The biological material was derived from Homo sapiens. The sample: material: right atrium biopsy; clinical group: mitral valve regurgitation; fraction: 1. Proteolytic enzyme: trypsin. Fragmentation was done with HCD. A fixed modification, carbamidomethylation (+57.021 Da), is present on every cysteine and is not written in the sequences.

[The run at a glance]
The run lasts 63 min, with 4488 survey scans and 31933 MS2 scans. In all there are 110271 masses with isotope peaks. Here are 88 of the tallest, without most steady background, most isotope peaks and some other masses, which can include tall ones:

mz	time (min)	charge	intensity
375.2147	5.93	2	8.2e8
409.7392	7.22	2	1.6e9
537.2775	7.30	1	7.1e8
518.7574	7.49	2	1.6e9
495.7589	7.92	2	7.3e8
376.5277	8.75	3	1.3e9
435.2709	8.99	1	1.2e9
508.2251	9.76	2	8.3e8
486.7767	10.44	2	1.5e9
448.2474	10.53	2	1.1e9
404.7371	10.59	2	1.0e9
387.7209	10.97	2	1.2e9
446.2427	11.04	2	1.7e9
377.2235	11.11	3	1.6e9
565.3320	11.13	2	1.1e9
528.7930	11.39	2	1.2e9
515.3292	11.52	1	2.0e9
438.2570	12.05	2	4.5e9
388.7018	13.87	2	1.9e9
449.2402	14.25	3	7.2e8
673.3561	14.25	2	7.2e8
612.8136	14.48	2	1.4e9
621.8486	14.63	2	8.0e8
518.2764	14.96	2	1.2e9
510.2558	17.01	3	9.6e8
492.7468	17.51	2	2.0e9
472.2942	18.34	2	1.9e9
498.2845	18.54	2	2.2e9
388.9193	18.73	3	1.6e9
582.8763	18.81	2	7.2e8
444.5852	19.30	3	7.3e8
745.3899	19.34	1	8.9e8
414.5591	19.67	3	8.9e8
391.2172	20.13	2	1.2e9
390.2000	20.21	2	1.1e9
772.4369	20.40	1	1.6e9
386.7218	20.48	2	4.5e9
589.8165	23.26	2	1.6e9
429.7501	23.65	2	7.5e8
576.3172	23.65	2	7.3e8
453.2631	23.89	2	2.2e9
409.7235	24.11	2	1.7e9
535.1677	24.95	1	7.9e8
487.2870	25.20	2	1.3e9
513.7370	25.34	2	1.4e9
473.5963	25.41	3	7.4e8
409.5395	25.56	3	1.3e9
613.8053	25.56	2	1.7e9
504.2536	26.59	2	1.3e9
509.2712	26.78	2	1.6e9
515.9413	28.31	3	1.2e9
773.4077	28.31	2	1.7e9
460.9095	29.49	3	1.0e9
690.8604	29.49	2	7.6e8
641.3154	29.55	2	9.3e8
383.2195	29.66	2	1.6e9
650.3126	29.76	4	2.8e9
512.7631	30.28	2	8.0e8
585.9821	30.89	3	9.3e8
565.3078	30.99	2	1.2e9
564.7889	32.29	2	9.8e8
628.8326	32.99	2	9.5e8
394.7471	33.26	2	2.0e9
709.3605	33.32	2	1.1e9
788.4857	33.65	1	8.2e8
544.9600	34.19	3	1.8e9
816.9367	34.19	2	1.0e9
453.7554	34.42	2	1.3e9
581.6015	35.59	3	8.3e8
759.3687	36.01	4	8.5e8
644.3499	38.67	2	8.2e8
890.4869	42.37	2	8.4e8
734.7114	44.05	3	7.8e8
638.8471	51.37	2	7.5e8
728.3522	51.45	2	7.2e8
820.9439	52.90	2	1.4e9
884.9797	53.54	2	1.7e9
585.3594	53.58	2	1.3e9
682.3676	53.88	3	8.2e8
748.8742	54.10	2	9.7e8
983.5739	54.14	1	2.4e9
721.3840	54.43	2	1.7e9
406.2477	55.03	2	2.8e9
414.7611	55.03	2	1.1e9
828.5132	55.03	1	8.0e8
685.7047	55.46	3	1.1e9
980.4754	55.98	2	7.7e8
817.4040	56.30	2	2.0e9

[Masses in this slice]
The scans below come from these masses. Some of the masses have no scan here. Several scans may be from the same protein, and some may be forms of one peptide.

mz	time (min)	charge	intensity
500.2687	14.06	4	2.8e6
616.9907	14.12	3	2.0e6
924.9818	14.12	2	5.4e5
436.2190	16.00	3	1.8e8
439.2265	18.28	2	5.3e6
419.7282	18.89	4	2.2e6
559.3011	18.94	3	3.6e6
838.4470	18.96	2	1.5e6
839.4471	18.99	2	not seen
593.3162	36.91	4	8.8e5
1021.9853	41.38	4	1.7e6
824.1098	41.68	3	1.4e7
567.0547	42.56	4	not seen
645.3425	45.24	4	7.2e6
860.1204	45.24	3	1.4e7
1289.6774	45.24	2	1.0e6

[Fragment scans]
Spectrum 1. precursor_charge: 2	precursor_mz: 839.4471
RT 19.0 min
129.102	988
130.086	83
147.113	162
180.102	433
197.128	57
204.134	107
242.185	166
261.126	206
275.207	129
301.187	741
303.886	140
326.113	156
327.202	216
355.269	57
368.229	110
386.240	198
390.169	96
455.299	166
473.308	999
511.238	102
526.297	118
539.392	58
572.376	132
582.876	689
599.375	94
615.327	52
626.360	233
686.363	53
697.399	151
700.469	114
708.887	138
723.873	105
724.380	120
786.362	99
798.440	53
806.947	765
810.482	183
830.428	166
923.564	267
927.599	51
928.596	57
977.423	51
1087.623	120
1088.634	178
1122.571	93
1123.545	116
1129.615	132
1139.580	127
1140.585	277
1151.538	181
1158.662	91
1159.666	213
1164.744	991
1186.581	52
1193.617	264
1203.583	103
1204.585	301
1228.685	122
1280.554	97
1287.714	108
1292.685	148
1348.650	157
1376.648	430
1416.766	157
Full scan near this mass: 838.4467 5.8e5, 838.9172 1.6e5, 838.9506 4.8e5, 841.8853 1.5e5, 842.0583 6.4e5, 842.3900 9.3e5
Ion assignments: y1-H2O = 129.102, y1-NH3 = 130.086, y1 = 147.113, b2-CH4SO = 197.128, b2 = 261.126, y2 = 275.207, int PTK = 327.202, b3 = 390.169, y4-H2O = 455.299, y4 = 473.308, y5 = 572.376, y6 = 700.469, y12^2+ = 708.887, precursor-NH3^2+ = 830.428, y8 = 927.599, y8 iso1 = 928.596, y9 = 1087.623, y9 iso1 = 1088.634, y10 = 1158.662, y10 iso1 = 1159.666, b10 = 1204.585, y11 = 1287.714, y12 = 1416.766
Suggested sequence: LM(+15.99)EQ(+0.98)ACNIKVPTKK isolated at M+1
ID confidence: 0.55
Other candidates: LM(+15.99)EQACNIKVPTKK isolated at M+2, 0.35
The extra dalton could be deamidation or an isotope peak.
Source protein: Rab GTPase-activating protein 1-like (RABGAP1L, Q5R372)

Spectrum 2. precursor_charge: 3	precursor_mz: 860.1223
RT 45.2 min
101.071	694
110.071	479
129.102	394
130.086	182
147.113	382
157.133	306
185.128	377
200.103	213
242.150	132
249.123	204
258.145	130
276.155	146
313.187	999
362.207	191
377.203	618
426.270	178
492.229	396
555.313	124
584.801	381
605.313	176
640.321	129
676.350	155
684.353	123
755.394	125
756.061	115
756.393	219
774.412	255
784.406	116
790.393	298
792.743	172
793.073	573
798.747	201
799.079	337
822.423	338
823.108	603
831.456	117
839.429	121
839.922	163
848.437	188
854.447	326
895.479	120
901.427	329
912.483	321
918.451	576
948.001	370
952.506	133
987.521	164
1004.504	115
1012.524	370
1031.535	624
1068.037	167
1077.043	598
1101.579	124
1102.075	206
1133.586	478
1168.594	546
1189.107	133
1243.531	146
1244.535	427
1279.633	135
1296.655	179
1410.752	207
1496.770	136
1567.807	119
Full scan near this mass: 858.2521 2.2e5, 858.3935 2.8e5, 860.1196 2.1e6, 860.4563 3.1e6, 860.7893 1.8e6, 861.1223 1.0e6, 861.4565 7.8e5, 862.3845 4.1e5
Ion assignments: imm(Q) = 101.071, imm(H) = 110.071, y1-H2O = 129.102, y1-NH3 = 130.086, y1 = 147.113, a2 = 157.133, b2 = 185.128, int AQ = 200.103, int QL = 242.150, y2-H2O = 258.145, y2 = 276.155, b3 = 313.187, y3 = 377.203, b4 = 426.270, y4 = 492.229, b5 = 555.313, y10^2+ = 584.801, y5 = 605.313, y11-NH3^2+ = 640.321, y6 = 676.350, b6 = 684.353, b7 = 755.394, y20^3+ = 756.061, y20^3+ iso1 = 756.393, b14^2+ = 774.412, y14^2+ = 784.406, y7 = 790.393, y21^3+ = 798.747, y21^3+ iso1 = 799.079, y22^3+ = 822.423, y15-H2O^2+ = 839.429, y15-NH3^2+ = 839.922, y15^2+ = 848.437, precursor-NH3^3+ = 854.447, y8-NH3 = 901.427, y16^2+ = 912.483, y8 = 918.451, y17^2+ = 948.001, b18^2+ = 987.521, y18^2+ = 1012.524, y9 = 1031.535, y19-H2O^2+ = 1068.037, y19^2+ = 1077.043, b20^2+ = 1101.579, b20^2+ iso1 = 1102.075, y20^2+ = 1133.586, y10 = 1168.594, y21-NH3^2+ = 1189.107, y11-NH3 = 1279.633, y11 = 1296.655, b13 = 1410.752, y13 = 1496.770, y14 = 1567.807
Suggested sequence: LAQLEEAKQASIQHIQNAIDTEK
ID confidence: 0.99
Source protein: ATP synthase peripheral stalk subunit b, mitochondrial (ATP5PB, P24539)

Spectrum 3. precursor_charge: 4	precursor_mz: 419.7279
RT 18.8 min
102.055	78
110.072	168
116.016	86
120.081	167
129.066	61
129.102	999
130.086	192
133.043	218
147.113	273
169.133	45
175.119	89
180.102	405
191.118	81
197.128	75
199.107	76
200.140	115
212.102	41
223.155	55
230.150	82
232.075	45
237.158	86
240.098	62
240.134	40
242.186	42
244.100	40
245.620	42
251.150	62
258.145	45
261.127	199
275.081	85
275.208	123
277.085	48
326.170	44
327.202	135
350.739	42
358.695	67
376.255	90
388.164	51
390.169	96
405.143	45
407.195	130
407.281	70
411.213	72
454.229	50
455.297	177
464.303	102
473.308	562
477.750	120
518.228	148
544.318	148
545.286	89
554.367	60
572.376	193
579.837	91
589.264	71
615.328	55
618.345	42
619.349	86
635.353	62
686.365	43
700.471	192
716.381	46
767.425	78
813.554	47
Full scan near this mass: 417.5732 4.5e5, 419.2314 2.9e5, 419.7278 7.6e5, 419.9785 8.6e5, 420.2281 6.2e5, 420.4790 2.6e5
Ion assignments: imm(E) = 102.055, y1-H2O = 129.102, y1-NH3 = 130.086, imm(C(cam)) = 133.043, y1 = 147.113, b2-CH4SO = 197.128, int PT = 199.107, int TK = 230.150, int AC = 232.075, y4^2+ = 237.158, int IK = 242.186, b2 = 261.127, int CN = 275.081, y2 = 275.208, int M(+15.99)E = 277.085, b3-CH4SO = 326.170, int PTK = 327.202, y6^2+ = 350.739, y3 = 376.255, int CNI = 388.164, b3 = 390.169, int M(+15.99)EQ = 405.143, y7^2+ = 407.281, b4-CH4SO = 454.229, y4-H2O = 455.297, y8^2+ = 464.303, y4 = 473.308, b4 = 518.228, y9^2+ = 544.318, y5-H2O = 554.367, y5 = 572.376, y10^2+ = 579.837, b5 = 589.264, y11-NH3^2+ = 635.353, y6 = 700.471, y7 = 813.554
Suggested sequence: LM(+15.99)EQACNIKVPTKK
ID confidence: 0.99
Source protein: Rab GTPase-activating protein 1-like (RABGAP1L, Q5R372)

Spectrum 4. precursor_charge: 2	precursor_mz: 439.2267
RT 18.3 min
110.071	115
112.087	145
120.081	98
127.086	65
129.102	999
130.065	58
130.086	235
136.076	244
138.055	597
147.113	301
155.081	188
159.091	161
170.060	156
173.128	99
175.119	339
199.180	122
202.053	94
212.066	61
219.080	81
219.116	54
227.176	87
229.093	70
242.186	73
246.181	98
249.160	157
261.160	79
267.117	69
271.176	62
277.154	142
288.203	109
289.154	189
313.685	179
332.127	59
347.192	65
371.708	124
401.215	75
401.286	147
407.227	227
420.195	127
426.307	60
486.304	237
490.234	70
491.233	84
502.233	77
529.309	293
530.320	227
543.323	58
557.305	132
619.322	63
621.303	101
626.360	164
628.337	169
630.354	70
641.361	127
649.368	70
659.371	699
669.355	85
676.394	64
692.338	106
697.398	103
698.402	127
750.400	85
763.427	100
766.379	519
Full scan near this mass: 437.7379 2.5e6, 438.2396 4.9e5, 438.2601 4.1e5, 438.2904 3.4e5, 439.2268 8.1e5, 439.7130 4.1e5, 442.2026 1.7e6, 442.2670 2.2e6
Ion assignments: imm(R-NH3) = 112.087, b2-CH4SO = 155.081, y1 = 175.119, b2 = 219.080, y2-NH3 = 271.176, y2 = 288.203, y3 = 401.286, precursor-CH4SO^2+ = 407.227, y5-H2O = 641.361, y5 = 659.371
Suggested sequence: AM(+15.99)EEILR
ID confidence: 0.98
Source protein: Rab GTPase-activating protein 1-like (RABGAP1L, Q5R372)

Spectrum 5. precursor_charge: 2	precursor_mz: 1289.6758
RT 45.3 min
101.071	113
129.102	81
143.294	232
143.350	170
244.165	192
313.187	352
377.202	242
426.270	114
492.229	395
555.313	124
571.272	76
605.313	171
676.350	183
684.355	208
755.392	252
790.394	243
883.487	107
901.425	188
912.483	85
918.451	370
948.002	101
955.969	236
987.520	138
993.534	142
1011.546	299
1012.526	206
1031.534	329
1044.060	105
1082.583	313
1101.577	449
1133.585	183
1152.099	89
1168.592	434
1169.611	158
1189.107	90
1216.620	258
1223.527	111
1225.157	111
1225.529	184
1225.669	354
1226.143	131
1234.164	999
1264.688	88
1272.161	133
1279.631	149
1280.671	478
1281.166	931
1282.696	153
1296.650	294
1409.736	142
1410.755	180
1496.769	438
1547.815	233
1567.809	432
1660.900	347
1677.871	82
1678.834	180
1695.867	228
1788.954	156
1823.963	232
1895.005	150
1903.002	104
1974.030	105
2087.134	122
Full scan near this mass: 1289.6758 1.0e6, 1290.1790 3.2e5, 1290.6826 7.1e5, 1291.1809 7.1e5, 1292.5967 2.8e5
Same neutral mass as scan 2, at another charge and at about the same time. Shared peaks include scan 2's y10, y11, y13, y14, y16^2+, y17^2+, y18^2+ and y20^2+.
Ion assignments: imm(Q) = 101.071, y1-H2O = 129.102, b3 = 313.187, y3 = 377.202, b4 = 426.270, y4 = 492.229, b5 = 555.313, y5 = 605.313, y6 = 676.350, b6 = 684.355, b7 = 755.392, y7 = 790.394, b8 = 883.487, y8-NH3 = 901.425, y16^2+ = 912.483, y8 = 918.451, y17^2+ = 948.002, b18^2+ = 987.520, b9-H2O = 993.534, b9 = 1011.546, y18^2+ = 1012.526, y9 = 1031.534, b19^2+ = 1044.060, b10 = 1082.583, b20^2+ = 1101.577, y20^2+ = 1133.585, b21^2+ = 1152.099, y10 = 1168.592, b11 = 1169.611, y21-NH3^2+ = 1189.107, b22^2+ = 1216.620, b12-H2O = 1264.688, y11-NH3 = 1279.631, precursor-H2O^2+ = 1280.671, precursor-NH3^2+ = 1281.166, b12 = 1282.696, y11 = 1296.650, y12 = 1409.736, b13 = 1410.755, y13 = 1496.769, b14 = 1547.815, y14 = 1567.809, b15 = 1660.900, y15-NH3 = 1678.834, y15 = 1695.867, b16 = 1788.954, y16 = 1823.963, y17 = 1895.005, b17 = 1903.002, b18 = 1974.030, b19 = 2087.134
Suggested sequence: LAQLEEAKQASIQHIQNAIDTEK
ID confidence: 0.99
Source protein: ATP synthase peripheral stalk subunit b, mitochondrial (ATP5PB, P24539)

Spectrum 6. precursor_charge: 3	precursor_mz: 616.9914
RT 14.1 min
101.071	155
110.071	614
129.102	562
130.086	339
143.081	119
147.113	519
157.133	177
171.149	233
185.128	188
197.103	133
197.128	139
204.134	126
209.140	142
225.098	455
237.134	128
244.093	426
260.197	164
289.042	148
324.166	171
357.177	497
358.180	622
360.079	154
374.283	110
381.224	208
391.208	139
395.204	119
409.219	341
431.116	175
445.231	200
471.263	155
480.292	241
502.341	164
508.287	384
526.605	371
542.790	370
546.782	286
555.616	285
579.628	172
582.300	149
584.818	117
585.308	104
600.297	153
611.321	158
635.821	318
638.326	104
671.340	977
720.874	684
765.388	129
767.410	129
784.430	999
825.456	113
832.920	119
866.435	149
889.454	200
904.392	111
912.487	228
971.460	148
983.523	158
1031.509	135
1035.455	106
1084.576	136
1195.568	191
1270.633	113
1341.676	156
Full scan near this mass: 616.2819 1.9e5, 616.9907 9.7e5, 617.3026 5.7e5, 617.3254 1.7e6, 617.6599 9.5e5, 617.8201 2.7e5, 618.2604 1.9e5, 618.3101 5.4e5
Ion assignments: imm(Q) = 101.071, imm(H) = 110.071, y1-H2O = 129.102, y1-NH3 = 130.086, int AA = 143.081, y1 = 147.113, a2 = 157.133, b2 = 185.128, int SH-CO = 197.103, int HV-CO = 209.140, int SH = 225.098, int HV = 237.134, int SHV = 324.166, int VAAD = 357.177, a4 = 381.224, b4-H2O = 391.208, int ASHV = 395.204, b4 = 409.219, a5 = 480.292, b5 = 508.287, y15^3+ = 526.605, y10^2+ = 542.790, y16^3+ = 555.616, y12^2+ = 635.821, int PRPTGE = 638.326, y13^2+ = 671.340, y14^2+ = 720.874, b8 = 765.388, y7-NH3 = 767.410, y7 = 784.430, y16^2+ = 832.920, b9 = 866.435, y8 = 912.487, y9 = 983.523, y10 = 1084.576, y12 = 1270.633, y13 = 1341.676
Suggested sequence: LASHVAADTAQPRPTGEK
ID confidence: 0.99
Source protein: PDZ domain-containing protein 2 (PDZD2, O15018)

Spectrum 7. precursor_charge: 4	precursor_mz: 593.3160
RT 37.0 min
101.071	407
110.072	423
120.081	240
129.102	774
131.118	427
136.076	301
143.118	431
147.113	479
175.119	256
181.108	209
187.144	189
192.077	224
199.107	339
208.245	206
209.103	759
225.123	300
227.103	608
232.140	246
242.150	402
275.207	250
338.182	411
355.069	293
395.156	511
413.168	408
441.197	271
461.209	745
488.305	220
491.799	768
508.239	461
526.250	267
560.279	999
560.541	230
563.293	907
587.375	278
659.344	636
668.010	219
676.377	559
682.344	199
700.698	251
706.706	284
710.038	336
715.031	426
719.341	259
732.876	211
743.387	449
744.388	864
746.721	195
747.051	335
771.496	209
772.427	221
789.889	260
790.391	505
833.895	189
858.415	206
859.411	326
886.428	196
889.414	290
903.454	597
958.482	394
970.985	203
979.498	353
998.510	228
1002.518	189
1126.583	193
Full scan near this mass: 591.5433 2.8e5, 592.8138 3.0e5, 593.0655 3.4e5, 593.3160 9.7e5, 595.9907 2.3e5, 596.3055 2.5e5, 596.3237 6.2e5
Ion assignments: imm(Q) = 101.071, imm(H) = 110.072, y1-H2O = 129.102, imm(Y) = 136.076, y1 = 147.113, y2 = 275.207, b3 = 338.182, b5 = 563.293, b6-NH3 = 659.344, b6 = 676.377, b7-NH3 = 772.427, y14^2+ = 789.889, y14^2+ iso1 = 790.391, y17-NH3^2+ = 958.482
Suggested sequence: HSLPQLLDSSSASQEYHIVKK isolated at M+3
ID confidence: 0.90
Source protein: PDZ domain-containing protein 2 (PDZD2, O15018)

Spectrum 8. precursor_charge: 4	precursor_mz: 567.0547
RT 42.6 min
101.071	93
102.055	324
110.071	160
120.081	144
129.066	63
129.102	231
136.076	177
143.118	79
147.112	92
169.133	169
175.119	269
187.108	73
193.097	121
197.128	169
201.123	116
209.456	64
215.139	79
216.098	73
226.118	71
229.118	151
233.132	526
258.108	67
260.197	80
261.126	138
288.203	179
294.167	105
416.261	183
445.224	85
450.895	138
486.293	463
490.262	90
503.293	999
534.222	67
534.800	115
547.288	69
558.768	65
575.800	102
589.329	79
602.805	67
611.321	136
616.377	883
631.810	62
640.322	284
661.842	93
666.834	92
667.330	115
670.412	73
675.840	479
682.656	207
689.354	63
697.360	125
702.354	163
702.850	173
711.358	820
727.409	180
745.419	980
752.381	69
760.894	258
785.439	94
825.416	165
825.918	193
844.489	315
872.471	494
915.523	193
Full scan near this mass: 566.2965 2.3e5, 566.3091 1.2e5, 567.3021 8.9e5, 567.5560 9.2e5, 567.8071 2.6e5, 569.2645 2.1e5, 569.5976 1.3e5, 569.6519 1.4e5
Ion assignments: imm(Q) = 101.071, imm(E) = 102.055, imm(H) = 110.071, y1 = 175.119, int LS = 201.123, int SQ = 216.098, int VE = 229.118, int EQ = 258.108, y2 = 288.203, b2 = 294.167, y3 = 416.261, b11^3+ = 450.895, y4 = 503.293, b9^2+ = 575.800, y5 = 616.377, b10-NH3^2+ = 631.810, b10^2+ = 640.322, b11-H2O^2+ = 666.834, b11-NH3^2+ = 667.330, b11^2+ = 675.840, b12-H2O^2+ = 702.354, b12-NH3^2+ = 702.850, b12^2+ = 711.358, y6-H2O = 727.409, y6 = 745.419, b13-NH3^2+ = 752.381, b13^2+ = 760.894, b14^2+ = 825.416, b14^2+ iso1 = 825.918, y7 = 844.489, y8 = 915.523
Suggested sequence: HRTQKEIEQEAAVELSQLR
ID confidence: 0.99
Source protein: Cytochrome b-c1 complex subunit Rieske, mitochondrial (UQCRFS1, P47985)

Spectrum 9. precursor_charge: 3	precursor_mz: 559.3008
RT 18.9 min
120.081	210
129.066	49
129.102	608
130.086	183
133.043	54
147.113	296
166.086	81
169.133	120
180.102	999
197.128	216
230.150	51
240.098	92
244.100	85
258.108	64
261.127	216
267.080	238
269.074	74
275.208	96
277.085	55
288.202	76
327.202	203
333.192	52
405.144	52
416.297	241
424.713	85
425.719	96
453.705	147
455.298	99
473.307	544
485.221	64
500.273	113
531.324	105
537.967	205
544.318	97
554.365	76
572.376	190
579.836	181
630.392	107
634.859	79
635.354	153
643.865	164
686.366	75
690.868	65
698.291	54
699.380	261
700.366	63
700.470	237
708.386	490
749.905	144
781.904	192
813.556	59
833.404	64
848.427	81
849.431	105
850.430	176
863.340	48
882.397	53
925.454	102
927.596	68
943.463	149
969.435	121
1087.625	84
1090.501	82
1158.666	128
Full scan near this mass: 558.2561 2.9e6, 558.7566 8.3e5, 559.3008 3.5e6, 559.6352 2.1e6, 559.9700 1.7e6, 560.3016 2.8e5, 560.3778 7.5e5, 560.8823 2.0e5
The same neutral mass as scan 3, in a different charge state and at about the same time. The peaks in common include that scan's y1, y2, y4, y5, y6, y7, y9^2+ and y10^2+.
Ion assignments: y1-H2O = 129.102, y1-NH3 = 130.086, imm(C(cam)) = 133.043, y1 = 147.113, b2-CH4SO = 197.128, int TK = 230.150, int EQ-H2O = 240.098, int EQ = 258.108, b2 = 261.127, y2 = 275.208, int M(+15.99)E = 277.085, int PTK = 327.202, int M(+15.99)EQ = 405.144, y4-H2O = 455.298, y4 = 473.307, precursor-CH4SO^3+ = 537.967, y9^2+ = 544.318, y5-H2O = 554.365, y5 = 572.376, y10^2+ = 579.836, y11-H2O^2+ = 634.859, y11-NH3^2+ = 635.354, y11^2+ = 643.865, y12-H2O^2+ = 699.380, y6 = 700.470, y12^2+ = 708.386, y13-CH4SO^2+ = 749.905, y13^2+ = 781.904, y7 = 813.556, b7 = 863.340, y8 = 927.596, y9 = 1087.625, y10 = 1158.666
Suggested sequence: LM(+15.99)EQACNIKVPTKK
ID confidence: 0.99
Source protein: Rab GTPase-activating protein 1-like (RABGAP1L, Q5R372)

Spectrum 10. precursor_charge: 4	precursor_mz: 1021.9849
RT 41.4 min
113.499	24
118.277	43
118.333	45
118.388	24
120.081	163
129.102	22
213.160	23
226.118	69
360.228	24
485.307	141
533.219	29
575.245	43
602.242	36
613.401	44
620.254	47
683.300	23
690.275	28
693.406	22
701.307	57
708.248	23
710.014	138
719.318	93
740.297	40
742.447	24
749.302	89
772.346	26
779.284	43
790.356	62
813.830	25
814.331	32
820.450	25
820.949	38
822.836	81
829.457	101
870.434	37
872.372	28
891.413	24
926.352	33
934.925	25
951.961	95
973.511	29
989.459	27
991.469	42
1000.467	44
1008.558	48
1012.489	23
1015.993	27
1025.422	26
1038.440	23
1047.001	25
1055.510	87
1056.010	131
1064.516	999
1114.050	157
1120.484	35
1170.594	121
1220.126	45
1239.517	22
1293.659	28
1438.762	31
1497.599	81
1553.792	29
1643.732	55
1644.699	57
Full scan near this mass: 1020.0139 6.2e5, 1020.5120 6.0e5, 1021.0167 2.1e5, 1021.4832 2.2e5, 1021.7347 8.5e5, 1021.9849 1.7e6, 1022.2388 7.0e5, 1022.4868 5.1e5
Ion assignments: imm(F) = 120.081, y1-H2O = 129.102, int VL = 213.160, b3-H2O = 226.118, int FVL = 360.228, y4 = 485.307, b6 = 533.219, int PQYAD = 575.245, b7-H2O = 602.242, y5 = 613.401, b7 = 620.254, int PQYADD = 690.275, b8-H2O = 701.307, y18^3+ = 710.014, b8 = 719.318, y6 = 742.447, b9-H2O = 772.346, b9 = 790.356, y15^2+ = 870.434, b10 = 891.413, y16^2+ = 951.961, y17^2+ = 1015.993, b11 = 1038.440, y18-H2O^2+ = 1055.510, y18-NH3^2+ = 1056.010, y18^2+ = 1064.516, y19^2+ = 1114.050, y20^2+ = 1170.594, y21^2+ = 1220.126, b13 = 1239.517, y22^2+ = 1293.659, y12 = 1438.762, b15 = 1497.599, y13 = 1553.792
Suggested sequence: VSGSSDSVATM(+15.99)NSEEFVLVPQYADDNSTKHEEKPQLK isolated at M+2
ID confidence: 0.99
Source protein: Rab GTPase-activating protein 1-like (RABGAP1L, Q5R372)

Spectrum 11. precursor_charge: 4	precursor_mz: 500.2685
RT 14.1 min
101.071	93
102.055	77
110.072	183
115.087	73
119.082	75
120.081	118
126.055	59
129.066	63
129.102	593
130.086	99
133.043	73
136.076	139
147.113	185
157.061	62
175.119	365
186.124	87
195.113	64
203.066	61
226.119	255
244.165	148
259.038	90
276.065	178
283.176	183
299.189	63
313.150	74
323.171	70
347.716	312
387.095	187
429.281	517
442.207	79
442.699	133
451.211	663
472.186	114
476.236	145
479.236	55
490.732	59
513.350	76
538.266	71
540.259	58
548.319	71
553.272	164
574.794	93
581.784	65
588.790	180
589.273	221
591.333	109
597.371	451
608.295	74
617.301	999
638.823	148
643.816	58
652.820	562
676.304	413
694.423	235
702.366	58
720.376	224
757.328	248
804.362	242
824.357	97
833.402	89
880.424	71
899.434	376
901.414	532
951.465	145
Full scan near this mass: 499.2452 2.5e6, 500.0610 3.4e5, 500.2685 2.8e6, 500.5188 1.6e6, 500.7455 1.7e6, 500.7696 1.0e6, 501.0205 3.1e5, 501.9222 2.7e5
Ion assignments: imm(E) = 102.055, imm(H) = 110.072, y1-H2O = 129.102, y1-NH3 = 130.086, y1 = 147.113, int APG = 226.119, a3 = 244.165, int PGK = 283.176, y6^2+ = 299.189, int GAPP = 323.171, y7^2+ = 347.716, y4 = 429.281, b9^2+ = 476.236, int PPAPGK = 548.319, b11^2+ = 553.272, b12^2+ = 588.790, y6 = 597.371, b13-H2O^2+ = 608.295, b13^2+ = 617.301, b14-H2O^2+ = 643.816, b14^2+ = 652.820, y7 = 694.423, b8 = 880.424, b9 = 951.465
Suggested sequence: ASLEAHRDAPGAGAPPAPGKK
ID confidence: 0.90
Source protein: Serine/threonine-protein phosphatase 6 regulatory subunit 2 (PPP6R2, O75170)

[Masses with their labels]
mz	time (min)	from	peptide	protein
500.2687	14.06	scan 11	ASLEAHRDAPGAGAPPAPGKK	PPP6R2
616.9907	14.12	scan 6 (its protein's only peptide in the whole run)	LASHVAADTAQPRPTGEK	PDZD2 (rests on one peptide)
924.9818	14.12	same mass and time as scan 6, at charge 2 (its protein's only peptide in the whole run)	LASHVAADTAQPRPTGEK	PDZD2 (rests on one peptide)
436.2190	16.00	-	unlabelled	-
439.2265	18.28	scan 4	AM(+15.99)EEILR	RABGAP1L
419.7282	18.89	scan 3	LM(+15.99)EQACNIKVPTKK	RABGAP1L
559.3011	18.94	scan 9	LM(+15.99)EQACNIKVPTKK	RABGAP1L
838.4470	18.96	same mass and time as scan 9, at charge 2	LM(+15.99)EQACNIKVPTKK	RABGAP1L
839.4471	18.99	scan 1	LM(+15.99)EQ(+0.98)ACNIKVPTKK isolated at M+1 (uncertain)	RABGAP1L
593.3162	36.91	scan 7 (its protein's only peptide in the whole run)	HSLPQLLDSSSASQEYHIVKK isolated at M+3	PDZD2 (rests on one peptide)
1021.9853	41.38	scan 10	VSGSSDSVATM(+15.99)NSEEFVLVPQYADDNSTKHEEKPQLK isolated at M+2	RABGAP1L
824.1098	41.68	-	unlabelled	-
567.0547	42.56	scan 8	HRTQKEIEQEAAVELSQLR	UQCRFS1
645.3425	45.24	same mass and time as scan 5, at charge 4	LAQLEEAKQASIQHIQNAIDTEK	ATP5PB
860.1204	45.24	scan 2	LAQLEEAKQASIQHIQNAIDTEK	ATP5PB
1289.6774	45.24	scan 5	LAQLEEAKQASIQHIQNAIDTEK	ATP5PB

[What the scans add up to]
- Scans 1, 3, 4, 9 and 10: 3 peptides of Rab GTPase-activating protein 1-like (RABGAP1L, Q5R372). These scans cover residues 10-46, 58-64 and 772-785 of its 815 residues.
- Scans 6 and 7: 2 peptides of PDZ domain-containing protein 2 (PDZD2, O15018). These scans cover residues 542-562 and 2057-2074 of its 2839 residues.